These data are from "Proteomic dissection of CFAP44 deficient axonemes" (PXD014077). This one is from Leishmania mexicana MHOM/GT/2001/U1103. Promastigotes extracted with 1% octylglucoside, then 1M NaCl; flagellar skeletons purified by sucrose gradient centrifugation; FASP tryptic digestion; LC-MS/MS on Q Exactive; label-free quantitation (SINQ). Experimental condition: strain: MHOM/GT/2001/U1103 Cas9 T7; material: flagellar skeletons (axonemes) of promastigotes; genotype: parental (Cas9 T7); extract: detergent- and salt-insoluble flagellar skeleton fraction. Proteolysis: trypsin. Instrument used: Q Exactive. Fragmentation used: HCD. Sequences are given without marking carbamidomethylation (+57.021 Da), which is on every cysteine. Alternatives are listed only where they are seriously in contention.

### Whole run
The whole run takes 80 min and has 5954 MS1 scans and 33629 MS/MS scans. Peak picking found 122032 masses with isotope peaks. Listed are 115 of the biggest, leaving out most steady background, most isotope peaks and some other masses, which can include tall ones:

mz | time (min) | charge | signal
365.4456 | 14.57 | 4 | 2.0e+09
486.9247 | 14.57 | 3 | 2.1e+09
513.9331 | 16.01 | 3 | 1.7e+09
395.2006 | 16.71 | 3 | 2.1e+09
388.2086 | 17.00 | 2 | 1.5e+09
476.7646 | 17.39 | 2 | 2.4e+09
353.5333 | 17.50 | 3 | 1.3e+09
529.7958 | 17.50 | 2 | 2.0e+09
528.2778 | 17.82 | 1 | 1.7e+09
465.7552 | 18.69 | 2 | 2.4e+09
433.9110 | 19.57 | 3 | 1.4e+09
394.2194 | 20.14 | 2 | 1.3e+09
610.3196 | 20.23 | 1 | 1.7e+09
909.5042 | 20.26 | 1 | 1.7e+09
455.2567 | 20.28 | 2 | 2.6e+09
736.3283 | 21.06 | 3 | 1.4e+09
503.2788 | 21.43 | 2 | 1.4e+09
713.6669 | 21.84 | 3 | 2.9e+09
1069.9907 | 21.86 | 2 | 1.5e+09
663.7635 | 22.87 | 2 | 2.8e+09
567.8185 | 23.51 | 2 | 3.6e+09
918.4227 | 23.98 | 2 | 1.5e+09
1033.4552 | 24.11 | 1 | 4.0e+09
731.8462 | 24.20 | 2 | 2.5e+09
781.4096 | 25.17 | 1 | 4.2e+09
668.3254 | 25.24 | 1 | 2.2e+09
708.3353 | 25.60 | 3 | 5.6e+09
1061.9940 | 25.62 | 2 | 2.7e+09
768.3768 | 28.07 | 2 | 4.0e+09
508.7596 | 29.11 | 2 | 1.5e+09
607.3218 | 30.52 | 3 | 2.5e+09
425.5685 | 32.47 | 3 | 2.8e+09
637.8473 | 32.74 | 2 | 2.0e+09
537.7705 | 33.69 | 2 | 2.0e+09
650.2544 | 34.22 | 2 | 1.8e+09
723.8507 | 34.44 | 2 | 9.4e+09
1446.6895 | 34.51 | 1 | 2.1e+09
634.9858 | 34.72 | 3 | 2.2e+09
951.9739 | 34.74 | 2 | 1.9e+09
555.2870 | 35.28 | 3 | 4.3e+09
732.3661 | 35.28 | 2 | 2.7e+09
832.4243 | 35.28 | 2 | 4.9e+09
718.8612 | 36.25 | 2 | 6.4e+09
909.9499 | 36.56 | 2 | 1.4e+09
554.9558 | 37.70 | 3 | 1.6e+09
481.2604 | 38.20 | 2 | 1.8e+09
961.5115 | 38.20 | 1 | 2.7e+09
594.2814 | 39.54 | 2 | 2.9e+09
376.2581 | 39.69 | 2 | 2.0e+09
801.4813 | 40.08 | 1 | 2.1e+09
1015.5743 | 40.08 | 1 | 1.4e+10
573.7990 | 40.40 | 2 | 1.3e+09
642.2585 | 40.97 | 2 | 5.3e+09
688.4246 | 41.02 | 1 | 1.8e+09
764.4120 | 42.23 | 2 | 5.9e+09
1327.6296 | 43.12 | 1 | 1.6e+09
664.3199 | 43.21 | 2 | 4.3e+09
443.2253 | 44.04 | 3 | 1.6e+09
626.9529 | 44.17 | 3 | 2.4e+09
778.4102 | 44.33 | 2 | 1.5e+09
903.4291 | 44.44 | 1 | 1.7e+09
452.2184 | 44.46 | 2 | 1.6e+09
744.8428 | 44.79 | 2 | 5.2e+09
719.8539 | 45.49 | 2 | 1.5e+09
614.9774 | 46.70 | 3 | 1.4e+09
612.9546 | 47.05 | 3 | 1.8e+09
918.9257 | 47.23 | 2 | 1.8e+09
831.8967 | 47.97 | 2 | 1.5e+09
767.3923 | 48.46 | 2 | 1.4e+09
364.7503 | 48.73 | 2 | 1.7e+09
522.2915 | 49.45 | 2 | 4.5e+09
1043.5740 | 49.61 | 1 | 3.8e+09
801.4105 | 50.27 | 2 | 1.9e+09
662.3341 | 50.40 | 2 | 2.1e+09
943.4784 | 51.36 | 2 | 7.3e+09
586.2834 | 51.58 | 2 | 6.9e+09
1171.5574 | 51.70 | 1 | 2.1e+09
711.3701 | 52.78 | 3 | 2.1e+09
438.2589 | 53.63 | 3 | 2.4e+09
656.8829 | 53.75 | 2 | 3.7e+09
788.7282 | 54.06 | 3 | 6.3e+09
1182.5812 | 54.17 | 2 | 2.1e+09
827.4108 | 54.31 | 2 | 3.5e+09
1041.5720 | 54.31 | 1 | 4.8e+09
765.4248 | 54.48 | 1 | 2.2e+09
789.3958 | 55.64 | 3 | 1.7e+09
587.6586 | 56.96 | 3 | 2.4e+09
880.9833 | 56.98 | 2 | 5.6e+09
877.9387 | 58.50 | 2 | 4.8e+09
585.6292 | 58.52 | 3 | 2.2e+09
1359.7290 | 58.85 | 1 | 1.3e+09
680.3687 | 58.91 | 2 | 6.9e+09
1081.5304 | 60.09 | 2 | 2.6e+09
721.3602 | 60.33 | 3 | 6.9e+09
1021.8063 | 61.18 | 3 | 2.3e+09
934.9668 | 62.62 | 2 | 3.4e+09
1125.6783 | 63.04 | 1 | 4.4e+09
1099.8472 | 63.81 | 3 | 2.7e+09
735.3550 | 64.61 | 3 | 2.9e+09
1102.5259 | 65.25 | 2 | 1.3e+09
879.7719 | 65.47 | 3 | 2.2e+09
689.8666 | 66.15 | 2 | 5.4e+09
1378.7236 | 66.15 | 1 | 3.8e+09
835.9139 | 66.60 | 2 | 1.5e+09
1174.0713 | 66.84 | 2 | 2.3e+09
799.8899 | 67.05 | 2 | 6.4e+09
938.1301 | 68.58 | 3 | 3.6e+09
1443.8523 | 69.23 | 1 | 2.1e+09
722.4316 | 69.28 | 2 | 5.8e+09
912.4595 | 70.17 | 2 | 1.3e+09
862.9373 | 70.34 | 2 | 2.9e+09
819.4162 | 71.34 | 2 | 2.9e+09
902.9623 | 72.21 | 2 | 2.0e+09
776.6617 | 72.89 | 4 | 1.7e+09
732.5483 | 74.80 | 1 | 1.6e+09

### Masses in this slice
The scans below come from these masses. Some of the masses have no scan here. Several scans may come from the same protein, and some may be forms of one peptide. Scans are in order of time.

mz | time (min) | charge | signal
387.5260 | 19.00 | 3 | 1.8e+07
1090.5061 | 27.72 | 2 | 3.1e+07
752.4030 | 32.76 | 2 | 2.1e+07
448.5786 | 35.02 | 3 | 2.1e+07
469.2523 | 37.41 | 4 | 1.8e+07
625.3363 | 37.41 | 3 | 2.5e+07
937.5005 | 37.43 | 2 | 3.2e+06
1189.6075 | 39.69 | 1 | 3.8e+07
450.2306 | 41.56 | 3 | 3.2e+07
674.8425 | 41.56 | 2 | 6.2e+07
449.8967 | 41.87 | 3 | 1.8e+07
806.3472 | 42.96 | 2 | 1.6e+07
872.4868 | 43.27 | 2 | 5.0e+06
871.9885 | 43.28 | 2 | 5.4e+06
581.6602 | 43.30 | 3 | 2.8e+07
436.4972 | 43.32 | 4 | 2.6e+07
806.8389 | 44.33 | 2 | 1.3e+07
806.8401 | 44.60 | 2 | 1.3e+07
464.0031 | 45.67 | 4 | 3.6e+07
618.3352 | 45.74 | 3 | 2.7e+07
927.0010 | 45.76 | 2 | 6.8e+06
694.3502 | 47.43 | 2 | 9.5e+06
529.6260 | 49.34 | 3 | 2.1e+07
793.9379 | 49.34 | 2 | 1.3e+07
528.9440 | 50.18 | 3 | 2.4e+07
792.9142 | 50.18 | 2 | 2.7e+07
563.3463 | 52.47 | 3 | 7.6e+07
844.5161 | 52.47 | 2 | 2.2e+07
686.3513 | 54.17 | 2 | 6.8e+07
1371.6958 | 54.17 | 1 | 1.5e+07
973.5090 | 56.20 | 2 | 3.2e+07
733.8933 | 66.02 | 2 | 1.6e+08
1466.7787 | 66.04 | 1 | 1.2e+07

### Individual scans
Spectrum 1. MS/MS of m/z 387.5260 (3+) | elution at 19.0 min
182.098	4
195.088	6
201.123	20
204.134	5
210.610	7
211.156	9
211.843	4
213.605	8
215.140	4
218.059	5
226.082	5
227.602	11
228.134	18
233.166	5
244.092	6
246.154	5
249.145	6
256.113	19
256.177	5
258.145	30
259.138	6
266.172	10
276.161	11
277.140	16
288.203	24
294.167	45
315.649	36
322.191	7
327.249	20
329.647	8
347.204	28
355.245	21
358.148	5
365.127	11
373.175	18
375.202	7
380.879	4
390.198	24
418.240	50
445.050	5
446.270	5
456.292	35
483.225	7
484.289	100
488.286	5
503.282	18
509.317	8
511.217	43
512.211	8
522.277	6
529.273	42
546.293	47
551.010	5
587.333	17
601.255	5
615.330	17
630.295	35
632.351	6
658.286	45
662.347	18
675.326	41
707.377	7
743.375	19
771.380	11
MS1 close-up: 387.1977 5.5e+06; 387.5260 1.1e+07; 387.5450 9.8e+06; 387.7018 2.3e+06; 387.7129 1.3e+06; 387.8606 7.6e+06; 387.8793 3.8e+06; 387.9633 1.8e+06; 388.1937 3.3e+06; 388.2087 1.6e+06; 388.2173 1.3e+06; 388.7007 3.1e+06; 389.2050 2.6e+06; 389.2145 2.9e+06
Labelled peaks: y3 +NEK = 390.198, y4 +L = 503.282, y6 +GF = 707.377, b2 +RH = 294.167, b3 2+ +C = 227.602, b4 +G = 511.217, b4 2+ = 256.113, b5 +F = 658.286, b5 2+ = 329.647, y2-H2O = 258.145, y3-NH3 = 373.175, b2-NH3 = 277.140, a2 = 266.172, a4 = 483.225, a5 = 630.295, CGF internal = 365.127, FLN internal = 375.202
Proposed peptide: RHCGFLNEK
Assignment confidence: 99%
Likely co-fragmented peptide: RVVEMQAATR, charge 3, m/z 387.55; its peaks: b2 = 256.177, y3 = 347.204, b3 = 355.245, y4 = 418.240, b4 = 484.289, b5 = 615.330

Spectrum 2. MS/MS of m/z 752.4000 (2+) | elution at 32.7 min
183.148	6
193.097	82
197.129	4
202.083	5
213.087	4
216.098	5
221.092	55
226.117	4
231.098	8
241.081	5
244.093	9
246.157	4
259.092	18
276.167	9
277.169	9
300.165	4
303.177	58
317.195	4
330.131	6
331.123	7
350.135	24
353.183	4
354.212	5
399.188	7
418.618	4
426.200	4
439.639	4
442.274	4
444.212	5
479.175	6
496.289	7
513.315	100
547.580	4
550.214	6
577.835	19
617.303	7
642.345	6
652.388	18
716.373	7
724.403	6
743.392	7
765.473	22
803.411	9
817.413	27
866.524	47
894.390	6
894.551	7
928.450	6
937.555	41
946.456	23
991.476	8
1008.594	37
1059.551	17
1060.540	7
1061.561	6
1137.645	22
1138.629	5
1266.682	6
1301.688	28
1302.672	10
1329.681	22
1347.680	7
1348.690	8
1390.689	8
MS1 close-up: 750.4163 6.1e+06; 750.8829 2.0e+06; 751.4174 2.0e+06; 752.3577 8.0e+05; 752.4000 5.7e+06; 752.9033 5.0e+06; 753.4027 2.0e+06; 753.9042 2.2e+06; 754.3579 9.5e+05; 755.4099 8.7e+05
Labelled peaks: y2 +AR = 246.157, y3 +A = 317.195, y5 +PV = 513.315, y8 2+ +TLR = 442.274, y11 2+ +EAA = 577.835, b2 +GY = 221.092, b3 +E = 350.135, b4 +E = 479.175, b5 +A = 550.214, b9 = 991.476, b13 = 1329.681, y3-NH3 = 300.165, y5-NH3 = 496.289, y6-NH3 = 652.388, y7-NH3 = 765.473, y8-NH3 = 866.524, y9-NH3 = 937.555, y10-NH3 = 1008.594, y11-NH3 = 1137.645, y12-NH3 = 1266.682, a2 = 193.097, a13 = 1301.688, parent-H2O 2+ = 743.392, PV internal = 197.129, EE-CO internal = 231.098, EE-H2O internal = 241.081, EE internal = 259.092, EEA internal = 330.131
Proposed peptide: GYEEAATLRPVAAR
Assignment confidence: 99%

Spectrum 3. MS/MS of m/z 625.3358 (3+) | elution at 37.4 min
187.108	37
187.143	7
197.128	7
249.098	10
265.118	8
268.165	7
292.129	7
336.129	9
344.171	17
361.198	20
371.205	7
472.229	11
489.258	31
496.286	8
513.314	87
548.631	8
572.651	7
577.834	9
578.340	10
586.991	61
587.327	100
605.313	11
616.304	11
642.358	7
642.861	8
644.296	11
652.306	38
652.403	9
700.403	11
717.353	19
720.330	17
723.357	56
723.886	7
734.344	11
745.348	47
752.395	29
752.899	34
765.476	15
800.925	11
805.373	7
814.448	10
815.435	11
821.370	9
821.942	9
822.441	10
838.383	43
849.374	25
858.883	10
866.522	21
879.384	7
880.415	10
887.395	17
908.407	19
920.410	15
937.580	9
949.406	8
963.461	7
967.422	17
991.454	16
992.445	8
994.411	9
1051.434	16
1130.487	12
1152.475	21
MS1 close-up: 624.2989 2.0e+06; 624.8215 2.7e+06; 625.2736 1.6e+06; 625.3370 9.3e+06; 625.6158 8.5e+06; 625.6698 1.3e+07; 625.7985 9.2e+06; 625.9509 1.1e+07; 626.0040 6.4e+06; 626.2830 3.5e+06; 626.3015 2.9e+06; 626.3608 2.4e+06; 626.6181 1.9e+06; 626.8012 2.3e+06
Relative to scan 2, the neutral mass is about 370.20 Da heavier. The peaks in common include that scan's y5 and y11 2+. Shifted by that mass: that scan's b3 to 720.330 (b6 here), b4 to 849.374 (b7 here), b5 to 920.410 (b8 here).
Labelled peaks: y5 = 513.314, y11 2+ = 577.834, y12 2+ +E = 642.358, y13 2+ +Y = 723.886, y14 2+ +G = 752.395, y16 3+ +VR = 586.991, b3 +DVR = 371.205, b6 +GYE = 720.330, b7 +E = 849.374, b8 +A = 920.410, b9 +A = 991.454, y5-NH3 = 496.286, y7-NH3 = 765.476, y8-NH3 = 866.522, y15-NH3 2+ = 821.942, a2 = 187.108, PVA internal = 268.165, y11 2+ isotope = 578.340, y16 3+ isotope = 587.327, y12 2+ isotope = 642.861, y14 2+ isotope = 752.899, y15-NH3 2+ isotope = 822.441
Proposed peptide: DVRGYEEAATLRPVAAR
Assignment confidence: 99%
Likely co-fragmented peptide: TGAERTEYEDAYQWR, charge 3, m/z 625.62; its peaks: y2 = 361.198, y3 = 489.258, b6 = 616.304, y5 = 723.357, b7 = 745.348, y6 = 838.383, b8 = 908.407, y7 = 967.422, y8 = 1130.487, b10 = 1152.475

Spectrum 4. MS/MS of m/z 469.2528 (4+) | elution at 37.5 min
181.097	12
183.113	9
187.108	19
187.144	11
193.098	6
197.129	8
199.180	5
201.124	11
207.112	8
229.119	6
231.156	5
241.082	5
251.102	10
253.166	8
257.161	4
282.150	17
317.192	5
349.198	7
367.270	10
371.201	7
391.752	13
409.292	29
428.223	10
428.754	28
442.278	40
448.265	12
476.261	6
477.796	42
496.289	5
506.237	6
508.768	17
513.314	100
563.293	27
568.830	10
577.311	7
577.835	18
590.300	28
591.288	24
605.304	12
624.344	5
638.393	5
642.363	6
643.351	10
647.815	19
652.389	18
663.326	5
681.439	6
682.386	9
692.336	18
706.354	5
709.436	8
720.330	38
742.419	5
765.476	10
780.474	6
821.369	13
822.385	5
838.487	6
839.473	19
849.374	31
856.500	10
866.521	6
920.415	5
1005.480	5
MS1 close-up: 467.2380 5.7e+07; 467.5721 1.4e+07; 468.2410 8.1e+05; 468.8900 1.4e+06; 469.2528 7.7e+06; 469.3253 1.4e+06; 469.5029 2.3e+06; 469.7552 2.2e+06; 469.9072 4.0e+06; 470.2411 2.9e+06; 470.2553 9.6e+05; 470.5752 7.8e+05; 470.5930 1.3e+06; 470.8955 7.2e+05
Same neutral mass as scan 3, in a different charge state and at about the same time. Shared peaks include scan 3's b3, b6, b7, b8, y5, y11 2+ and y12 2+.
Labelled peaks: y3 +AAR = 317.192, y5 +PV = 513.314, y5 2+ = 257.161, y7 2+ +LR = 391.752, y8 2+ +T = 442.278, y9 2+ +A = 477.796, y11 2+ +EA = 577.835, y12 2+ +E = 642.363, b3 +DVR = 371.201, b4 +G = 428.223, b5 +Y = 591.288, b6 +E = 720.330, b7 +E = 849.374, b8 +A = 920.415, y5-NH3 = 496.289, y6-NH3 = 652.389, y7-NH3 = 765.476, y8-NH3 = 866.521, y11-H2O 2+ = 568.830, a2 = 187.108, a5 = 563.293, a6 = 692.336, PV internal = 197.129, VRGY internal = 476.261, RGYE internal = 506.237
Proposed peptide: DVRGYEEAATLRPVAAR
Assignment confidence: 99%

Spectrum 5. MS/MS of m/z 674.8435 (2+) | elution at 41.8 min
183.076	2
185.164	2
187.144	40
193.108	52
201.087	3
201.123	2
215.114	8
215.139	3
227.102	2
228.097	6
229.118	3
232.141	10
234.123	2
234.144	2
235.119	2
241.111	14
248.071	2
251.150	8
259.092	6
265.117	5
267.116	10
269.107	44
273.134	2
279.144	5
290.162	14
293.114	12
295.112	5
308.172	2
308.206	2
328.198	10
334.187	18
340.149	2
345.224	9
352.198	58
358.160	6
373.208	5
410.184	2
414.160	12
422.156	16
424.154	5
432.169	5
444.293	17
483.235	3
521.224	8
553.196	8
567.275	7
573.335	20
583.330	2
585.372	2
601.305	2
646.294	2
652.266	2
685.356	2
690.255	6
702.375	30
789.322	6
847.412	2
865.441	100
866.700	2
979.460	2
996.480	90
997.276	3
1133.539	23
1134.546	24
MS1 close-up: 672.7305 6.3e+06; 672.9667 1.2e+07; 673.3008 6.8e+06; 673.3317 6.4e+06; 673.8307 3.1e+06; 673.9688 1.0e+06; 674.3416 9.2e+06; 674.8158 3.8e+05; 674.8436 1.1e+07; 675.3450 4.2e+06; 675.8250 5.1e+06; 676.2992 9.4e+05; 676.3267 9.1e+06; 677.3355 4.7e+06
Labelled peaks: y2 +GR = 232.141, y3 +I = 345.224, y4 +V = 444.293, y5 +E = 573.335, y6 +E = 702.375, y7 +Y = 865.441, y8 +M = 996.480, y9 +H = 1133.539, y9 2+ = 567.275, b2 +TI = 215.139, b3 +H = 352.198, b4 +M = 483.235, y2-NH3 = 215.114, y3-NH3 = 328.198, y6-NH3 = 685.356, y8-NH3 = 979.460, b3-H2O = 334.187, a2 = 187.144, EV-CO internal = 201.123, EV internal = 229.118, HM-CO internal = 241.111, IH internal = 251.150, EE internal = 259.092, YE-CO internal = 265.117, MY-CO internal = 267.116, HM internal = 269.107, YE internal = 293.114, MY internal = 295.112, EEV-H2O internal = 340.149, EEV internal = 358.160, YEE internal = 422.156, MYE internal = 424.154, HMY internal = 432.169, YEEV internal = 521.224, MYEE internal = 553.196, y9 isotope = 1134.546
Proposed peptide: TIHMYEEVIGR isolated at M+1
Assignment confidence: 99%

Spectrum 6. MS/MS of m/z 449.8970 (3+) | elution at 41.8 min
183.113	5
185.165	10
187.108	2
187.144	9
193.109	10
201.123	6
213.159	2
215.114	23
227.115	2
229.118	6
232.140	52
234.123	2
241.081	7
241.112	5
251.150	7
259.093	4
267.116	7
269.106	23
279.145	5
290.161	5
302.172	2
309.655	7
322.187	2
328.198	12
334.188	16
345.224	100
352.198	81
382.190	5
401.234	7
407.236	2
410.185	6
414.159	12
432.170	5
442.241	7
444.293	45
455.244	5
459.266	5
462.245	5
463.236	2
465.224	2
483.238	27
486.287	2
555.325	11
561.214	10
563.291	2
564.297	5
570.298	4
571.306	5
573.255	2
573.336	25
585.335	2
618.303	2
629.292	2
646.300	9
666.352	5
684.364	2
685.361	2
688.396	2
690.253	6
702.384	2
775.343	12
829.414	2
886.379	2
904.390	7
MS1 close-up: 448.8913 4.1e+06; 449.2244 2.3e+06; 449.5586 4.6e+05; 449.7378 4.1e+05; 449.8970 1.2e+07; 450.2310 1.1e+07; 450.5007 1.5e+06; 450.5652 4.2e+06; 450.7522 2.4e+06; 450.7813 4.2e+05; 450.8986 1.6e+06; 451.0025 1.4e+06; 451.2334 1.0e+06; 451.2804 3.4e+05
Labelled peaks: y2 +GR = 232.140, y3 +I = 345.224, y4 +V = 444.293, y5 +E = 573.336, y6 +E = 702.384, b3 +TIH = 352.198, b4 +M = 483.238, b5 +Y = 646.300, b6 +E = 775.343, b7 +E = 904.390, y2-NH3 = 215.114, y3-NH3 = 328.198, y5-H2O = 555.325, y6-H2O = 684.364, b3-H2O = 334.188, b4-H2O = 465.224, b7-H2O = 886.379, a2 = 187.144, a4 = 455.244, a5 = 618.303, VI-CO internal = 185.165, EV-CO internal = 201.123, VI internal = 213.159, EV internal = 229.118, EE-H2O internal = 241.081, HM-CO internal = 241.112, IH internal = 251.150, EE internal = 259.093, HM internal = 269.106, IHM internal = 382.190, HMY internal = 432.170, HMYE internal = 561.214
Proposed peptide: TIHMYEEVIGR
Assignment confidence: 99%

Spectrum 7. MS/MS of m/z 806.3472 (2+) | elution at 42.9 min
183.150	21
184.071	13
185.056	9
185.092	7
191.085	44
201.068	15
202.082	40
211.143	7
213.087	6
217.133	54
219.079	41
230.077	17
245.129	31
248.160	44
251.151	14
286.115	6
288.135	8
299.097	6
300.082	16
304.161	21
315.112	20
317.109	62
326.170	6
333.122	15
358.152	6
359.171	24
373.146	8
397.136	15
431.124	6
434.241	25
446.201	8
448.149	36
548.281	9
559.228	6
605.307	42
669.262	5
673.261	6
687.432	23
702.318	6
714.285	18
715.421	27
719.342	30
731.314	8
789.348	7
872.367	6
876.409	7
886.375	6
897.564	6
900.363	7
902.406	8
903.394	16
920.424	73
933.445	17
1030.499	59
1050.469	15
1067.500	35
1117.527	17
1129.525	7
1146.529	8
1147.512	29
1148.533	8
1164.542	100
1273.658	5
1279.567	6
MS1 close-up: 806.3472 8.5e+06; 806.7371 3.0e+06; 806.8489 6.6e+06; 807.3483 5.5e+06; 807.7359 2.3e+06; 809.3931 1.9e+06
Labelled peaks: y2 +TK = 248.160, y3 +W = 434.241, y4 +N = 548.281, y5 +G = 605.307, y6 +N = 719.342, y8 +NS = 920.424, y9 +F = 1067.500, y10 +P = 1164.542, y11 +D = 1279.567, b2 +MS = 219.079, b3 +N = 333.122, b4 +D = 448.149, y6-NH3 = 702.318, y7-NH3 = 789.348, y8-H2O = 902.406, y8-NH3 = 903.394, y9-NH3 = 1050.469, y10-H2O = 1146.529, y10-NH3 = 1147.512, b2-H2O = 201.068, b3-H2O = 315.112, b4-NH3 = 431.124, a2 = 191.085, SN-H2O internal = 184.071, DP-CO internal = 185.092, SN internal = 202.082, DP internal = 213.087, PF-CO internal = 217.133, ND internal = 230.077, PF internal = 245.129, NGN internal = 286.115, WT internal = 288.135, SND-H2O internal = 299.097, SND internal = 317.109, GNW internal = 358.152, PFN internal = 359.171, NSNG internal = 373.146, PFNS internal = 446.201
Proposed peptide: MSNDPFNSNGNWTK
Assignment confidence: 99%
Likely co-fragmented peptide: ARKPYVPIDTCSPGGTWVEER, charge 3, m/z 806.74; its peaks: y2 = 304.161, b6 = 715.421, y8 = 933.445, y9 = 1030.499, y10 = 1117.527

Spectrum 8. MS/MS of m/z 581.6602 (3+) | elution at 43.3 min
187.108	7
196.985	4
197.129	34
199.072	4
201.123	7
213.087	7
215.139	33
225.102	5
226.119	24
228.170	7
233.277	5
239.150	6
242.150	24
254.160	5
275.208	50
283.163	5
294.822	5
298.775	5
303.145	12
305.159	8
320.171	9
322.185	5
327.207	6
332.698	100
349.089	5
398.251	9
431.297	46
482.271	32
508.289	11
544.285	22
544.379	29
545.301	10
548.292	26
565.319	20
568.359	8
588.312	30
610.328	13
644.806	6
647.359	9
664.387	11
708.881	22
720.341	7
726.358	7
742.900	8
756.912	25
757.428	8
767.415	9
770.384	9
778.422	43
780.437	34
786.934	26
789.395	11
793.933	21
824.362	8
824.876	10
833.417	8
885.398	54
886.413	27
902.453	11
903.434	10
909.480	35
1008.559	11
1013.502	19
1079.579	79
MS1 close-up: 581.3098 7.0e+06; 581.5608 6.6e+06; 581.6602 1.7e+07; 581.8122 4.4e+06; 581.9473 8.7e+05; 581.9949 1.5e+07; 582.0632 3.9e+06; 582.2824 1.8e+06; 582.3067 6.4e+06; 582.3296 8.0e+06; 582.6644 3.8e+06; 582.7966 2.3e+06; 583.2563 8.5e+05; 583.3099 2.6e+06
Labelled peaks: y4 = 565.319, y4 2+ = 283.163, y5 +V = 664.387, y5 2+ = 332.698, y8 2+ +LAD = 482.271, y10 2+ +PD = 588.312, y14 2+ = 786.934, b3 +AVA = 242.150, b6 +AVR = 568.359, b8 +PD = 780.437, b11 +LAD = 1079.579, y4-NH3 = 548.292, y5-NH3 = 647.359, y7-NH3 = 833.417, y13-NH3 2+ = 742.900, y14-NH3 2+ = 778.422, AAVR internal = 398.251
Proposed peptide: AVAAVRPDLADVSFRR
Assignment confidence: 90%

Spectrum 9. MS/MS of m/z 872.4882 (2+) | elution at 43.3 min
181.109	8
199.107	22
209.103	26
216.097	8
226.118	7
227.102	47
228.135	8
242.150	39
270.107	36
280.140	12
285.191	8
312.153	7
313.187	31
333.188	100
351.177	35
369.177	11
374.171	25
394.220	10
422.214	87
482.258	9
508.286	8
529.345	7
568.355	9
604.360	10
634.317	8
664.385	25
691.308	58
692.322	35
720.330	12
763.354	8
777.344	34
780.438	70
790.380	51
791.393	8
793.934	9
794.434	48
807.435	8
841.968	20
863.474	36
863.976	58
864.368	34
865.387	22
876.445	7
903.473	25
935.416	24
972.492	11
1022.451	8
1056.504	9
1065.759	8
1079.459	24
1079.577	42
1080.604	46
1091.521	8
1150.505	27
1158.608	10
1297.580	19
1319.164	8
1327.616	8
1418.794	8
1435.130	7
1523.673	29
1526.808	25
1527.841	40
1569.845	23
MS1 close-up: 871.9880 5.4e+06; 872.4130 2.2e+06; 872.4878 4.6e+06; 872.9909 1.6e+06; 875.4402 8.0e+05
Labelled peaks: y5 = 664.385, b3 +AVA = 242.150, b4 +A = 313.187, b6 +VR = 568.355, b8 +PD = 780.438, b11 +LAD = 1079.577, y10-NH3 = 1158.608, a4 = 285.191, parent-NH3 2+ = 863.474, parent-NH3 2+ isotope = 863.976
Proposed peptide: AVAAVRPDLADVSFRR isolated at M+1
Assignment confidence: 65%

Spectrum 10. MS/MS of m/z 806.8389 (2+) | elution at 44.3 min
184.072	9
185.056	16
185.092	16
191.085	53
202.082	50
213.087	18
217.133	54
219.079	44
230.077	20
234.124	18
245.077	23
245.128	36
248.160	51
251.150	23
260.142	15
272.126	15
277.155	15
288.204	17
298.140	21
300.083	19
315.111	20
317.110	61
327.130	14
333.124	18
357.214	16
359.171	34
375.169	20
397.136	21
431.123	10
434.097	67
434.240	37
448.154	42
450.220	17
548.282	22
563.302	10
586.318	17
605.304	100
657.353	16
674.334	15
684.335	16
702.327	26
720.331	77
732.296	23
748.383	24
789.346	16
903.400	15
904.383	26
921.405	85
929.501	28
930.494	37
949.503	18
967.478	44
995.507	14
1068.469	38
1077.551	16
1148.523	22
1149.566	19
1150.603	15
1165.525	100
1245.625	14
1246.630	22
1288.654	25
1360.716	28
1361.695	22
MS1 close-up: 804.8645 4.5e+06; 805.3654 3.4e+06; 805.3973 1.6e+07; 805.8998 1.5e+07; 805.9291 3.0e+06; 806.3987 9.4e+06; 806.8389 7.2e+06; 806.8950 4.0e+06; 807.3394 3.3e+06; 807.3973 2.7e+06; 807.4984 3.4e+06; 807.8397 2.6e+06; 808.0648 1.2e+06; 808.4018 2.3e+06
Compared with scan 7, the neutral mass is about 0.98 Da heavier. The peaks in common include scan 7's b2, b3, b4, y2, y3, y4 and y5. Shifted by that mass: that scan's y6 to 720.331, y8 to 921.405, y9 to 1068.469, y10 to 1165.525.
Labelled peaks: y2 +TK = 248.160, y3 +W = 434.240, y4 +N = 548.282, y5 +G = 605.304, y6 +N(+0.98) = 720.331, y8 +NS = 921.405, y9 +F = 1068.469, y10 +P = 1165.525, b2 +MS = 219.079, b3 +N = 333.124, b4 +D = 448.154, y6-H2O = 702.327, y7-H2O = 789.346, y8-H2O = 903.400, y8-NH3 = 904.383, b3-H2O = 315.111, b4-NH3 = 431.123, a2 = 191.085, SN-H2O internal = 184.072, DP-CO internal = 185.092, SN internal = 202.082, DP internal = 213.087, PF-CO internal = 217.133, ND internal = 230.077, PF internal = 245.128, SND internal = 317.110, NDP internal = 327.130, PFN internal = 359.171
Proposed peptide: MSNDPFNSN(+0.98)GNWTK
Assignment confidence: 98%

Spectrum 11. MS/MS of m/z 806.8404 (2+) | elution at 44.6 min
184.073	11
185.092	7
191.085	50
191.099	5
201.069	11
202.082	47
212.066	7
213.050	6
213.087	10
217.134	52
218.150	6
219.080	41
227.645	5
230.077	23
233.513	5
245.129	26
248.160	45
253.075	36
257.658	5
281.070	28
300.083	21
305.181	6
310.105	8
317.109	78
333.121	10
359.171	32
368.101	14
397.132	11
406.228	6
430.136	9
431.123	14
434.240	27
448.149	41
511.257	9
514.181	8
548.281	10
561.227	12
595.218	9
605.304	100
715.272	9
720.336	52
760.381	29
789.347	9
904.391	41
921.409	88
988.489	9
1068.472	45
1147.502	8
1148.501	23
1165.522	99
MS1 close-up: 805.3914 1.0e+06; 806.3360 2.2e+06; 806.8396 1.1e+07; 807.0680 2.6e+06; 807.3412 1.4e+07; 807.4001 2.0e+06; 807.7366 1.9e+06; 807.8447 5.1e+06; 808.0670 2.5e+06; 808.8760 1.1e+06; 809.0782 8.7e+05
Same precursor as scan 10 and at about the same time. Shared peaks include scan 10's y2, y3, y4, y5, y6, y8, y9 and y10.
Labelled peaks: y2 +TK = 248.160, y3 +W = 434.240, y4 +N = 548.281, y5 +G = 605.304, y6 +N(+0.98) = 720.336, y8 +NS = 921.409, y9 +F = 1068.472, y10 +P = 1165.522, b2 +MS = 219.080, b3 +N = 333.121, b4 +D = 448.149, y7-H2O = 789.347, y10-NH3 = 1148.501, b2-H2O = 201.069, b4-H2O = 430.136, b4-NH3 = 431.123, a2 = 191.085, SN-H2O internal = 184.073, DP-CO internal = 185.092, SN internal = 202.082, DP internal = 213.087, PF-CO internal = 217.134, ND internal = 230.077, PF internal = 245.129, SND internal = 317.109, PFN internal = 359.171, PFNSN(+0.98) internal = 561.227
Proposed peptide: MSNDPFNSN(+0.98)GNWTK
Assignment confidence: 98%

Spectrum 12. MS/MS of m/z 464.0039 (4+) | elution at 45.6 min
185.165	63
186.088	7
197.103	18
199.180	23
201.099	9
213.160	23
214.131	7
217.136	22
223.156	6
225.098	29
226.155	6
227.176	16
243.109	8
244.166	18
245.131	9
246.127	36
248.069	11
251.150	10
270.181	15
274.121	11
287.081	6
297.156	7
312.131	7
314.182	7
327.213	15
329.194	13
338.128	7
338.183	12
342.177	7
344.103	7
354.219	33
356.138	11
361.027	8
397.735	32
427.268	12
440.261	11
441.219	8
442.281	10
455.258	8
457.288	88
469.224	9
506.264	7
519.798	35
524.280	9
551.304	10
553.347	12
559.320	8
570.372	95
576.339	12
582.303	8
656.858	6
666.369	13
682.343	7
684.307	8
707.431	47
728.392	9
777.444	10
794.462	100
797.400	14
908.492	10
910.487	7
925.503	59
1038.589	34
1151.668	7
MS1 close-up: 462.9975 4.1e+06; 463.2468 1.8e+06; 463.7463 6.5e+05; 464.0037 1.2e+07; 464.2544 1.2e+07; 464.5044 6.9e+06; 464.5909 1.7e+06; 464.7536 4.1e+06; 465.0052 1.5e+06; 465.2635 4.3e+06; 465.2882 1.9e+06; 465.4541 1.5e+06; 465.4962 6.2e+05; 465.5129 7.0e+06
Labelled peaks: y2 +PK = 244.166, y4 +GR = 457.288, y5 +L = 570.372, y6 +H = 707.431, y6 2+ = 354.219, y7 +S = 794.462, y7 2+ = 397.735, y8 +M = 925.503, y9 +L = 1038.589, y9 2+ = 519.798, y10 +I = 1151.668, y10 2+ = 576.339, b2 +VL = 213.160, b3 +G = 270.181, b6 +AGG = 455.258, y2-H2O = 226.155, y4-NH3 = 440.261, y5-NH3 = 553.347, b7-H2O = 524.280, b8-H2O = 684.307, b9-H2O = 797.400, b10-H2O = 910.487, a2 = 185.165, a6 = 427.268, GAG internal = 186.088, SH-CO internal = 197.103, IL-CO internal = 199.180, GR internal = 214.131, LM-CO internal = 217.136, HL-CO internal = 223.156, SH internal = 225.098, IL internal = 227.176, GAGG internal = 243.109, LM internal = 245.131, CI-CO internal = 246.127, SC internal = 248.069, HL internal = 251.150, CI internal = 274.121, LGR internal = 327.213, MSH-H2O internal = 338.128, SHL internal = 338.183, MSH internal = 356.138, LMSH internal = 469.224
Proposed peptide: VLGAGGSCILMSHLGRPK
Assignment confidence: 99%

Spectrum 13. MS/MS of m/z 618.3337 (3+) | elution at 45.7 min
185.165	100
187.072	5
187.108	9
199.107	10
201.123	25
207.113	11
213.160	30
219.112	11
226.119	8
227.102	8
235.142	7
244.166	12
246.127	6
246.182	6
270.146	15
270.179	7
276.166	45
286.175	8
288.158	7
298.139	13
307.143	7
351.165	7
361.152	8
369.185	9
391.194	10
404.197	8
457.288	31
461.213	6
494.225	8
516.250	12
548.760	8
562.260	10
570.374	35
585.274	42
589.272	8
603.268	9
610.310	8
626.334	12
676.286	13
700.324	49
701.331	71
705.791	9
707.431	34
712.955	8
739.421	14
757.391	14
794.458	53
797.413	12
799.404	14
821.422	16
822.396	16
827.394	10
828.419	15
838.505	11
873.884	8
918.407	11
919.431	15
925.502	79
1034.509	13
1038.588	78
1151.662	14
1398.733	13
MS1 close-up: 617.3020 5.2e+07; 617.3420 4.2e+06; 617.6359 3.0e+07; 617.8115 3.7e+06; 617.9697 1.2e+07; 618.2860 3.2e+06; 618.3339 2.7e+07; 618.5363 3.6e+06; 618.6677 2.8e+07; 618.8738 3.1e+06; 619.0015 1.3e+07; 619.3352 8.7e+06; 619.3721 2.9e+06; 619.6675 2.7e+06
Same neutral mass as scan 12, at another charge and at about the same time. Shared peaks include scan 12's y2, y4, y5, y6, y7, y8, y9 and y10.
Labelled peaks: y2 +PK = 244.166, y4 +GR = 457.288, y5 +L = 570.374, y6 +H = 707.431, y7 +S = 794.458, y8 +M = 925.502, y9 +L = 1038.588, y10 +I = 1151.662, y12 +SC = 1398.733, b2 +VL = 213.160, b3 +G = 270.179, a2 = 185.165, SCI internal = 361.152
Proposed peptide: VLGAGGSCILMSHLGRPK
Assignment confidence: 99%

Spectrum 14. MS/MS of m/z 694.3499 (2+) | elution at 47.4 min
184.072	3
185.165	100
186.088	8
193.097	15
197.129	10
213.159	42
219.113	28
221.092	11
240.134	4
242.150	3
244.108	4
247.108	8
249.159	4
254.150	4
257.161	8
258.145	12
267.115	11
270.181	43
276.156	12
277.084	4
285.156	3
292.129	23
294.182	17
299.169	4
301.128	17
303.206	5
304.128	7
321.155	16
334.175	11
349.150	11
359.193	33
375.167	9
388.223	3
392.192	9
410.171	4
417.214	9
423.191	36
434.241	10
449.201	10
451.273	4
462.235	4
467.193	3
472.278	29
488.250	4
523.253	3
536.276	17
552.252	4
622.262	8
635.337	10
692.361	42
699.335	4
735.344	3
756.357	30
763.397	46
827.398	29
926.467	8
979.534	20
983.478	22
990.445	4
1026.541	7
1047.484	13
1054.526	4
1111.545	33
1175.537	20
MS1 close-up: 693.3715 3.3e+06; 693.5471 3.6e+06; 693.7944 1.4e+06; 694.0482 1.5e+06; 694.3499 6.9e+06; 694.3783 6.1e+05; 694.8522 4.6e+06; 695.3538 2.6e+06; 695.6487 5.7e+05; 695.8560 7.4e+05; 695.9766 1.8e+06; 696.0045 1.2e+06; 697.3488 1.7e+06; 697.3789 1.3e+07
Labelled peaks: y2 +EK = 276.156, y3 +M(+15.99) = 423.191, y4 +L = 536.276, y5 +Y = 699.335, y6 +G = 756.357, y7 +A = 827.398, y9 +GY = 1047.484, y11 +GA = 1175.537, b2 +VL = 213.159, b3 +G = 270.181, y2-H2O = 258.145, y3-CH4SO = 359.193, y4-CH4SO = 472.278, y5-CH4SO = 635.337, y6-CH4SO = 692.361, y7-CH4SO = 763.397, y8-CH4SO = 926.467, y9-CH4SO = 983.478, y10-CH4SO = 1054.526, y11-CH4SO = 1111.545, a2 = 185.165, GAG internal = 186.088, LGA internal = 242.150, AGY internal = 292.129, LGAG internal = 299.169, GYL internal = 334.175, GAGY internal = 349.150
Proposed peptide: VLGAGYAGYLM(+15.99)EK
Assignment confidence: 99%

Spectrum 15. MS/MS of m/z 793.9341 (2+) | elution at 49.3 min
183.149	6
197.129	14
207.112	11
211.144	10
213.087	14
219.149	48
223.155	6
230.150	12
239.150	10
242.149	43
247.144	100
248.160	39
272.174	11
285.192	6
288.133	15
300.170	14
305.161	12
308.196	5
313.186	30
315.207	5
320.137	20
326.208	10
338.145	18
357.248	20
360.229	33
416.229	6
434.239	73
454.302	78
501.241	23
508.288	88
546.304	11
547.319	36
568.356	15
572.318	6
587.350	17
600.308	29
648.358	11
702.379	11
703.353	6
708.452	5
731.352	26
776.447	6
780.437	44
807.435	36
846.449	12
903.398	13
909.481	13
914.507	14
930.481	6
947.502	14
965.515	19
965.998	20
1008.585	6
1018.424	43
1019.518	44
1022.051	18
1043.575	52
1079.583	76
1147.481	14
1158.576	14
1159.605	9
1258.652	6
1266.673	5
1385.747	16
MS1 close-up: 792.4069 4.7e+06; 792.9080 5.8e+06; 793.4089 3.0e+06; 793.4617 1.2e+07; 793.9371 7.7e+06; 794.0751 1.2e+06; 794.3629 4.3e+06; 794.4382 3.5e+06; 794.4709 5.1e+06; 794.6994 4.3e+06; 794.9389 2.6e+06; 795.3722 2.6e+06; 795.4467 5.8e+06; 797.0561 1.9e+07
Compared with scan 8, this peptide measures about 156.11 Da lighter. The peaks in common include scan 8's b3, b6, b8 and b11. Shifted by that mass: that scan's y5 to 508.288 (y4 here).
Labelled peaks: y4 = 508.288, y7 +LAD = 807.435, y9 +PD = 1019.518, b3 +AVA = 242.149, b4 +A = 313.186, b6 +VR = 568.356, b8 +PD = 780.437, b11 +LAD = 1079.583, y2-NH3 = 305.161, a4 = 285.192
Proposed peptide: AVAAVRPDLADVSFR
Assignment confidence: 90%

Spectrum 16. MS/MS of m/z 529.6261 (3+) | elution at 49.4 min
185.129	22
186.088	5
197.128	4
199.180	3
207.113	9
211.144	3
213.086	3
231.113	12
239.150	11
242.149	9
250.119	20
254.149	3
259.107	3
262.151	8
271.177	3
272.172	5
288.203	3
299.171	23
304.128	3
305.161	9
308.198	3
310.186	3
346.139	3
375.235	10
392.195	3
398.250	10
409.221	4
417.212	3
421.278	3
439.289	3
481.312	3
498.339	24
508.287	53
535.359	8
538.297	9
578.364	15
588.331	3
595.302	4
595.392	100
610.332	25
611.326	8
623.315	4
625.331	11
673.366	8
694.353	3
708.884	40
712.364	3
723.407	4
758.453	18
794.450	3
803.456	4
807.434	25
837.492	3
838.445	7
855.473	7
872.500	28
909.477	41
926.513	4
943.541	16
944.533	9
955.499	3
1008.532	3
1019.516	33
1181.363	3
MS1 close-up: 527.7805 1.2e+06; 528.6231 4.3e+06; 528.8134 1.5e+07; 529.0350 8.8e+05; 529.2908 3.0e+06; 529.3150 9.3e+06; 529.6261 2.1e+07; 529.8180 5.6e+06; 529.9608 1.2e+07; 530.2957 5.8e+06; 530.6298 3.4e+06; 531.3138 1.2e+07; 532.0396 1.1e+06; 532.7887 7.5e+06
Same neutral mass as scan 15, in a different charge state and at about the same time. The peaks in common include scan 15's b3, y4, y7 and y9.
Labelled peaks: y3 +SFR = 409.221, y4 +V = 508.287, y5 +D = 623.315, y6 +A = 694.353, y7 +L = 807.434, y9 +PD = 1019.516, y12 2+ +AVR = 673.366, y13 2+ +A = 708.884, b3 +AVA = 242.149, y2-NH3 = 305.161, y3-NH3 = 392.195, AAVR internal = 398.250
Proposed peptide: AVAAVRPDLADVSFR
Assignment confidence: 99%
Likely co-fragmented peptide: IANYPPLLR, charge 2, m/z 528.81; its peaks: b2 = 185.129, y2 = 288.203, b3 = 299.171, y4 = 498.339, y5 = 595.392, y6 = 758.453, y7 = 872.500, y8 = 943.541

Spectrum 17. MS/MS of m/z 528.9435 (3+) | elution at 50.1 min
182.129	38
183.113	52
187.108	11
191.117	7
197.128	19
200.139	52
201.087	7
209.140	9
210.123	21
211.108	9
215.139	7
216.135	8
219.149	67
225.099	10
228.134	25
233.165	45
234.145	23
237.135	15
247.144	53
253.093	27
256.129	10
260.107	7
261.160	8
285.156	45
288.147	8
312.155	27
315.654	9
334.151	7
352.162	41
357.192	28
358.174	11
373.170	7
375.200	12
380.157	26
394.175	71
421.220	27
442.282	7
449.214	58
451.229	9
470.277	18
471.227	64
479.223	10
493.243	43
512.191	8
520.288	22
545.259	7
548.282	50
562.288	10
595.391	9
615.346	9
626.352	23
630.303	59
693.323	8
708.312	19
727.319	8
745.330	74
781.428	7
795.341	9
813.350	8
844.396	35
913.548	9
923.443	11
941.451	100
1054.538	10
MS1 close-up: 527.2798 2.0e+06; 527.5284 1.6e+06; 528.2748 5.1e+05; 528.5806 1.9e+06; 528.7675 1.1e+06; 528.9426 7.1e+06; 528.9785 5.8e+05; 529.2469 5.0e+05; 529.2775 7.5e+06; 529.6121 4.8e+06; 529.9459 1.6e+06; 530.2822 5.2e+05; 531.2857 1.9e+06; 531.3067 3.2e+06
Labelled peaks: y2 +SK = 234.145, y3 +C = 394.175, y4 +V = 493.243, y5 +H = 630.303, y5 2+ = 315.654, y6 +D = 745.330, y6 2+ = 373.170, y7 +V = 844.396, y8 +P = 941.451, y8 2+ = 471.227, y9 +L = 1054.538, b3 +GVQ = 285.156, y2-H2O = 216.135, y6-H2O = 727.319, y8-H2O = 923.443, PVD internal = 312.155, VDH internal = 352.162, QVF internal = 375.200, PVDH internal = 449.214, VDHV internal = 451.229, DHVC internal = 512.191, PVDHV internal = 548.282, PVDHVC internal = 708.312
Proposed peptide: GVQVFLPVDHVCSK
Assignment confidence: 99%

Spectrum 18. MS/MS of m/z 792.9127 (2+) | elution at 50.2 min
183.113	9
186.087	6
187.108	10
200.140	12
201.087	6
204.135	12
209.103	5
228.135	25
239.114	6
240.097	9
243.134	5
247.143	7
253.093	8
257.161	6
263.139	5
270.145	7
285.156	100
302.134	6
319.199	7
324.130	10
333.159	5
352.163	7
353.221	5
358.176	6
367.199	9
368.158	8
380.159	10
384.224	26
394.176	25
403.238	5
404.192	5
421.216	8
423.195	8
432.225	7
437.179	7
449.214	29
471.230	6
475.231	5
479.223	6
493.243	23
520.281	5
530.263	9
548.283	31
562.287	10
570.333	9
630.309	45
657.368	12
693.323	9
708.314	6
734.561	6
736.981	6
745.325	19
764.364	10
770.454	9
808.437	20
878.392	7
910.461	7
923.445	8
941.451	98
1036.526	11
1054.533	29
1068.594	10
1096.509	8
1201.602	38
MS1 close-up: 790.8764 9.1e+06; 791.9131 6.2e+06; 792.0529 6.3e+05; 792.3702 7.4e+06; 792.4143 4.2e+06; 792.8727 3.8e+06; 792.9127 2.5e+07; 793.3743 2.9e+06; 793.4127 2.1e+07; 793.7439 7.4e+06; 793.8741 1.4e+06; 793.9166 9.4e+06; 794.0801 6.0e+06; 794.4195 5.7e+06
The same neutral mass as scan 17, in a different charge state and at about the same time. Recurring here: that scan's b3, y3, y4, y5, y6, y8, y8 2+ and y9.
Labelled peaks: y3 +CSK = 394.176, y4 +V = 493.243, y5 +H = 630.309, y6 +D = 745.325, y8 +PV = 941.451, y8 2+ = 471.230, y9 +L = 1054.533, y10 +F = 1201.602, b3 +GVQ = 285.156, b4 +V = 384.224, y4-H2O = 475.231, y8-H2O = 923.445, y9-H2O = 1036.526, b4-NH3 = 367.199, a3 = 257.161, VQ-CO internal = 200.140, VQ internal = 228.135, VF internal = 247.143, DH internal = 253.093, VDH internal = 352.163, PVDH internal = 449.214, PVDHV internal = 548.283, PVDHVC internal = 708.314
Proposed peptide: GVQVFLPVDHVCSK
Assignment confidence: 99%

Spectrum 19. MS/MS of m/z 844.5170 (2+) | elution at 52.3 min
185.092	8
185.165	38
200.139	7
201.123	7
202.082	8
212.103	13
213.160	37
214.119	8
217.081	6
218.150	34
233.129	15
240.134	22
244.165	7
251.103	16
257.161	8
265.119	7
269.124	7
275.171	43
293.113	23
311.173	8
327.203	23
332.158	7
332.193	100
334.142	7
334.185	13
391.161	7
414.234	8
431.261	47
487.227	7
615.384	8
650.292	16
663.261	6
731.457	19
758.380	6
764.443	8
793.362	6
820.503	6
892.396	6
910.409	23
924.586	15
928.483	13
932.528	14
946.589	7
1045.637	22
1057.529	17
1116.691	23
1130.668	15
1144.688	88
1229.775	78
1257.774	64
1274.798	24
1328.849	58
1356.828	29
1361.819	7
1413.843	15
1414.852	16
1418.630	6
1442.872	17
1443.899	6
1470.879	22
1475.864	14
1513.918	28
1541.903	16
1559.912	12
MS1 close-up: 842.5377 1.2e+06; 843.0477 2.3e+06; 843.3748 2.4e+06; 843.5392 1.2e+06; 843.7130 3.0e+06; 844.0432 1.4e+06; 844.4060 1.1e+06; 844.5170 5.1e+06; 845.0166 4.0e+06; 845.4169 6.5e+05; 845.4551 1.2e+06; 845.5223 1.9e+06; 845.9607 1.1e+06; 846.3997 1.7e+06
Labelled peaks: y2 +AK = 218.150, y3 +G = 275.171, y4 +G = 332.193, y5 +V = 431.261, y7 +AI = 615.384, y10 +PLV = 924.586, y13 +PPR = 1274.798, y14 +S = 1361.819, y15 +N = 1475.864, b2 +VL = 213.160, b3 +N = 327.203, b4 +S = 414.234, b7 +PPR = 764.443, b11 = 1144.688, b12 +I = 1257.774, b13 +V = 1356.828, b14 +G = 1413.843, b15 +G = 1470.879, b16 +A = 1541.903, y2-H2O = 200.139, y2-NH3 = 201.123, y3-H2O = 257.161, a2 = 185.165, a11 = 1116.691, a12 = 1229.775, a13 = 1328.849, a16 = 1513.918, SP internal = 185.092, NS internal = 202.082, VGG internal = 214.119, b14 isotope = 1414.852
Proposed peptide: VLNSPPRPLVAIVGGAK
Assignment confidence: 99%

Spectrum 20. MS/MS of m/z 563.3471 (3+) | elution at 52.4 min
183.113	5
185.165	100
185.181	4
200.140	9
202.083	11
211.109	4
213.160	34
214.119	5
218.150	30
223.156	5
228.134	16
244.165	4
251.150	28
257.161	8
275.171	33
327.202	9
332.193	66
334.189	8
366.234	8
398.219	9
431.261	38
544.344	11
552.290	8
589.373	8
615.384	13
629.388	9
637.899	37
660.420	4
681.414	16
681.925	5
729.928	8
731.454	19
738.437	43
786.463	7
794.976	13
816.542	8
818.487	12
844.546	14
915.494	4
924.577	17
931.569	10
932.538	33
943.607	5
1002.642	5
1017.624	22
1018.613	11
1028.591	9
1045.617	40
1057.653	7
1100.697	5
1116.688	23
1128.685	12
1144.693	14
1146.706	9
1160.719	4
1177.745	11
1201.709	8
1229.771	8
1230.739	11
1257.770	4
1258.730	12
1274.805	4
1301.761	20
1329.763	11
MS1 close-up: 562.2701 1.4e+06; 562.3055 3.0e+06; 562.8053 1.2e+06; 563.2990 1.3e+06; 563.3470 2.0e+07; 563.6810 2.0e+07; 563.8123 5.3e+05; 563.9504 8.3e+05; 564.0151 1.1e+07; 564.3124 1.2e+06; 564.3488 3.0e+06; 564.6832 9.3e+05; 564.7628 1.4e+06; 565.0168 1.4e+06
The same neutral mass as scan 19, in a different charge state and at about the same time. Recurring here: that scan's b12, y2, y3, y4, y5, y7, y10 and y13.
Labelled peaks: y2 +AK = 218.150, y3 +G = 275.171, y4 +G = 332.193, y5 +V = 431.261, y6 +I = 544.344, y7 +A = 615.384, y10 +PLV = 924.577, y12 +PR = 1177.745, y12 2+ = 589.373, y13 +P = 1274.805, y13 2+ = 637.899, y14 2+ +S = 681.414, y15 2+ +N = 738.437, y16 2+ +L = 794.976, b2 +VL = 213.160, b3 +N = 327.202, b11 = 1144.693, b12 +I = 1257.770, b12 2+ = 629.388, y2-H2O = 200.140, y3-H2O = 257.161, y12-NH3 = 1160.719, y15-NH3 2+ = 729.928, y16-NH3 2+ = 786.463, a2 = 185.165, a11 = 1116.688, a12 = 1229.771, NS internal = 202.083, VGG internal = 214.119, LN internal = 228.134, PPRPLV internal = 660.420
Proposed peptide: VLNSPPRPLVAIVGGAK
Assignment confidence: 99%

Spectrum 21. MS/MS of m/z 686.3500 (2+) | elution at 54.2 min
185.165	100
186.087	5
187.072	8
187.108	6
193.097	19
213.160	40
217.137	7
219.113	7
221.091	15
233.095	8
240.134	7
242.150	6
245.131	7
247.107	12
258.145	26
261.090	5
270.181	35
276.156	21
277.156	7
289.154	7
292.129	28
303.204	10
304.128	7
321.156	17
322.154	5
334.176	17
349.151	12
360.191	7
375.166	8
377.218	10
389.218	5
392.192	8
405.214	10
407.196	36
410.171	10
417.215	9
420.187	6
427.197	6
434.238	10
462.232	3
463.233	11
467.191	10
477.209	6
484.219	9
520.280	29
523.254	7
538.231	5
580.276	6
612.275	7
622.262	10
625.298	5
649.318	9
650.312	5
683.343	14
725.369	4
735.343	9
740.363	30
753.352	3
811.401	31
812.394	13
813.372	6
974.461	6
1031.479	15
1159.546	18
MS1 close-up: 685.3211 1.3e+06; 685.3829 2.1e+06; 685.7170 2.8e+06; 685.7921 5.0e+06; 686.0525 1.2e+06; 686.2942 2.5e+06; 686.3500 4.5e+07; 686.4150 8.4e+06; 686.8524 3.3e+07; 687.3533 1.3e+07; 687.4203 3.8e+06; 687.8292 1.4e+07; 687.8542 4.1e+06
Against scan 14, this peptide measures about 16.00 Da lighter. The peaks in common include scan 14's b2, b3 and y2. Moved by the same mass: that scan's y3 to 407.196, y4 to 520.280, y5 to 683.343, y6 to 740.363, y7 to 811.401.
Labelled peaks: y2 +EK = 276.156, y3 +M = 407.196, y4 +L = 520.280, y5 +Y = 683.343, y6 +G = 740.363, y7 +A = 811.401, y8 +Y = 974.461, y9 +G = 1031.479, y11 +GA = 1159.546, y11 2+ = 580.276, b2 +VL = 213.160, b3 +G = 270.181, y2-H2O = 258.145, a2 = 185.165, GAG internal = 186.087, GY-CO internal = 193.097, LM-CO internal = 217.137, GY internal = 221.091, ME-CO internal = 233.095, LGA internal = 242.150, LM internal = 245.131, ME internal = 261.090, YL internal = 277.156, AGY internal = 292.129, GYL internal = 334.176, GAGY internal = 349.151, AGYL internal = 405.214
Proposed peptide: VLGAGYAGYLMEK
Assignment confidence: 99%

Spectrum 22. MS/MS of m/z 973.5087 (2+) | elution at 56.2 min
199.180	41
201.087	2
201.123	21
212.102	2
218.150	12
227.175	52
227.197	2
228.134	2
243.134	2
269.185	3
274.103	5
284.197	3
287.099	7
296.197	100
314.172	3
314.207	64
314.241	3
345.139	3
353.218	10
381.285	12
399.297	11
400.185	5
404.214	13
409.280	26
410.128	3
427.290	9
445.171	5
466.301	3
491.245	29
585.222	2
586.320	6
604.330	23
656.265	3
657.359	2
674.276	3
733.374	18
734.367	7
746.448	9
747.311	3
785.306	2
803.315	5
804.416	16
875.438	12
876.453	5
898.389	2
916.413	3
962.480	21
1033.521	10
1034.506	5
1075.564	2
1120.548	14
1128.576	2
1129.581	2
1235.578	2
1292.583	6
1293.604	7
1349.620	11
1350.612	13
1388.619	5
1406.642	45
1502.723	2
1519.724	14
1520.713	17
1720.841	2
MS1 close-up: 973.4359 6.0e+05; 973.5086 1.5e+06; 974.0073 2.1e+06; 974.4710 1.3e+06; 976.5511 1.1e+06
Labelled peaks: y2 +AK = 218.150, y4 +GE = 404.214, y5 +S = 491.245, y6 +L = 604.330, y7 +E = 733.374, y8 +A = 804.416, y9 +A = 875.438, y10 +S = 962.480, y11 +A = 1033.521, y12 +S = 1120.548, y13 +D = 1235.578, y14 +G = 1292.583, y15 +G = 1349.620, y16 +G = 1406.642, y17 +I = 1519.724, b2 +LL = 227.175, b3 +S = 314.207, b4 +I = 427.290, y2-NH3 = 201.123, y6-H2O = 586.320, y16-H2O = 1388.619, b3-H2O = 296.197, b4-H2O = 409.280, a2 = 199.180, a4 = 399.297, AE internal = 201.087, IGG internal = 228.134, EL internal = 243.134, DSA internal = 274.103, IIG internal = 284.197, GGGD internal = 287.099, AEL internal = 314.172, SGEA internal = 345.139, y15 isotope = 1350.612
Proposed peptide: LLSIIGGGDSASAAELSGEAK
Assignment confidence: 99%

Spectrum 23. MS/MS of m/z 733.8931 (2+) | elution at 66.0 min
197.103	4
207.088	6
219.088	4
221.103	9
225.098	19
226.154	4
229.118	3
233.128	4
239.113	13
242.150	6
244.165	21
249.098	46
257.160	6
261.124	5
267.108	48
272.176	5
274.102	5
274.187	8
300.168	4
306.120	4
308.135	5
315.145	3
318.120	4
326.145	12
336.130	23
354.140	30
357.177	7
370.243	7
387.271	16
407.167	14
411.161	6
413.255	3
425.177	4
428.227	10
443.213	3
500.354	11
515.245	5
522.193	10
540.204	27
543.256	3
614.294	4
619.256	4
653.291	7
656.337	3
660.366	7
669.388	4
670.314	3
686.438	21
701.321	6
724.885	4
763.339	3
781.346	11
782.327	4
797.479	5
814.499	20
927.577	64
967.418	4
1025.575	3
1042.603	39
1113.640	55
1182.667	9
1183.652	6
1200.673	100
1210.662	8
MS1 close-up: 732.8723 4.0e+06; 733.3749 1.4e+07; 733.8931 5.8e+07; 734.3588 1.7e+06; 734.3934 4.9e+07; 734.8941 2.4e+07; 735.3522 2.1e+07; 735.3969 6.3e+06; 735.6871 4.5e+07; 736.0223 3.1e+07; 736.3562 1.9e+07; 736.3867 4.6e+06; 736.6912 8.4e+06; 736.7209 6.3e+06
Labelled peaks: y2 +VR = 274.187, y3 +L = 387.271, y4 +I = 500.354, y5 +W = 686.438, y6 +Q = 814.499, y7 +L = 927.577, y8 +D = 1042.603, y9 +A = 1113.640, y10 +S = 1200.673, b2 +(+42.01)-SH = 267.108, b3 +S = 354.140, b4 +A = 425.177, b5 +D = 540.204, b6 +L = 653.291, b7 +Q = 781.346, b8 +W = 967.418, y2-NH3 = 257.160, y3-NH3 = 370.243, y8-NH3 = 1025.575, y10-H2O = 1182.667, y10-NH3 = 1183.652, y11-H2O 2+ = 660.366, b2-H2O = 249.098, b3-H2O = 336.130, b4-H2O = 407.167, b5-H2O = 522.193, b7-H2O = 763.339, a2 = 239.113, a3 = 326.145, parent-H2O 2+ = 724.885, HS-CO internal = 197.103, HS-H2O internal = 207.088, HS internal = 225.098, DL internal = 229.118, LQ internal = 242.150, WI-CO internal = 272.176, SAD internal = 274.102, WI internal = 300.168, QW internal = 315.145, DLQ internal = 357.177, HSAD internal = 411.161, WIL internal = 413.255, LQW internal = 428.227, DLQW internal = 543.256
Proposed peptide: (+42.01)-SHSADLQWILVR
Assignment confidence: 99%

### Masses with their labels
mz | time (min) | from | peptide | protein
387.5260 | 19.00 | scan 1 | RHCGFLNEK | Putative 60S ribosomal protein L28 (E8NHE3)
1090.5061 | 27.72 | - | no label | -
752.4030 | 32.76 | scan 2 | GYEEAATLRPVAAR | Phosphoglycerate kinase (E9AUF0)
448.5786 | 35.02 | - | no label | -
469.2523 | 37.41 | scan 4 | DVRGYEEAATLRPVAAR | Phosphoglycerate kinase (E9AUF0)
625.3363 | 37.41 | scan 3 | DVRGYEEAATLRPVAAR | Phosphoglycerate kinase (E9AUF0)
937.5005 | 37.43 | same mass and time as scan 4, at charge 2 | DVRGYEEAATLRPVAAR | Phosphoglycerate kinase (E9AUF0)
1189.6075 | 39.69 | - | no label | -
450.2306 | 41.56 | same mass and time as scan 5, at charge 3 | TIHMYEEVIGR isolated at M+1 | Phosphoglycerate kinase (E9AUF0)
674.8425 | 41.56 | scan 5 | TIHMYEEVIGR isolated at M+1 | Phosphoglycerate kinase (E9AUF0)
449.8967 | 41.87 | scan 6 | TIHMYEEVIGR | Phosphoglycerate kinase (E9AUF0)
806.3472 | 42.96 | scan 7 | MSNDPFNSNGNWTK | Putative 60S ribosomal protein L28 (E8NHE3)
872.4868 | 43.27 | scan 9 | AVAAVRPDLADVSFRR isolated at M+1 (uncertain) | Putative 60S ribosomal protein L28 (E8NHE3), if the peptide is right
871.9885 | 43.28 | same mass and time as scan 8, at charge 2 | AVAAVRPDLADVSFRR | Putative 60S ribosomal protein L28 (E8NHE3)
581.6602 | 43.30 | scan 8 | AVAAVRPDLADVSFRR | Putative 60S ribosomal protein L28 (E8NHE3)
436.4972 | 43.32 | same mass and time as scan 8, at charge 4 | AVAAVRPDLADVSFRR | Putative 60S ribosomal protein L28 (E8NHE3)
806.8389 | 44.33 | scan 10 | MSNDPFNSN(+0.98)GNWTK | Putative 60S ribosomal protein L28 (E8NHE3)
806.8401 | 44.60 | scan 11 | MSNDPFNSN(+0.98)GNWTK | Putative 60S ribosomal protein L28 (E8NHE3)
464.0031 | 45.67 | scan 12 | VLGAGGSCILMSHLGRPK | Phosphoglycerate kinase (E9AUF0)
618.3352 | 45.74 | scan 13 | VLGAGGSCILMSHLGRPK | Phosphoglycerate kinase (E9AUF0)
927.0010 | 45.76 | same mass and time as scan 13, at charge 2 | VLGAGGSCILMSHLGRPK | Phosphoglycerate kinase (E9AUF0)
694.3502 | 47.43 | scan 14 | VLGAGYAGYLM(+15.99)EK | Phosphoglycerate kinase (E9AUF0)
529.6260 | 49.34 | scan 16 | AVAAVRPDLADVSFR | Putative 60S ribosomal protein L28 (E8NHE3)
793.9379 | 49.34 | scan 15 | AVAAVRPDLADVSFR | Putative 60S ribosomal protein L28 (E8NHE3)
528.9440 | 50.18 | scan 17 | GVQVFLPVDHVCSK | Phosphoglycerate kinase (E9AUF0)
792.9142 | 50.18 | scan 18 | GVQVFLPVDHVCSK | Phosphoglycerate kinase (E9AUF0)
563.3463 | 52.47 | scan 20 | VLNSPPRPLVAIVGGAK | Phosphoglycerate kinase (E9AUF0)
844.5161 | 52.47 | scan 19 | VLNSPPRPLVAIVGGAK | Phosphoglycerate kinase (E9AUF0)
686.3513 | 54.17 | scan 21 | VLGAGYAGYLMEK | Phosphoglycerate kinase (E9AUF0)
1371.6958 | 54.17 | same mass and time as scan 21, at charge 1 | VLGAGYAGYLMEK | Phosphoglycerate kinase (E9AUF0)
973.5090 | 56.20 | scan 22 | LLSIIGGGDSASAAELSGEAK | Phosphoglycerate kinase (E9AUF0)
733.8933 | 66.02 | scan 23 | (+42.01)-SHSADLQWILVR | Putative 60S ribosomal protein L28 (E8NHE3)
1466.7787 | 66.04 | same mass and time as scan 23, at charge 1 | (+42.01)-SHSADLQWILVR | Putative 60S ribosomal protein L28 (E8NHE3)

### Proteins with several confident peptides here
- Scans 1, 7, 8, 10, 11, 15, 16 and 23: 5 peptides of Putative 60S ribosomal protein L28 (LMXM_11_1130, E8NHE3). These scans cover residues 2-13, 27-49 and 95-110 of its 147 residues. Scan 9 may belong here too.
- Scans 2, 3, 4, 5, 6, 12, 13, 14, 17, 18, 19, 20, 21 and 22: 8 peptides of Phosphoglycerate kinase (LMXM_20_0100, E9AUF0). These scans cover residues 50-67, 79-95, 180-192, 200-216, 276-289, 318-328 and 366-386 of its 479 residues.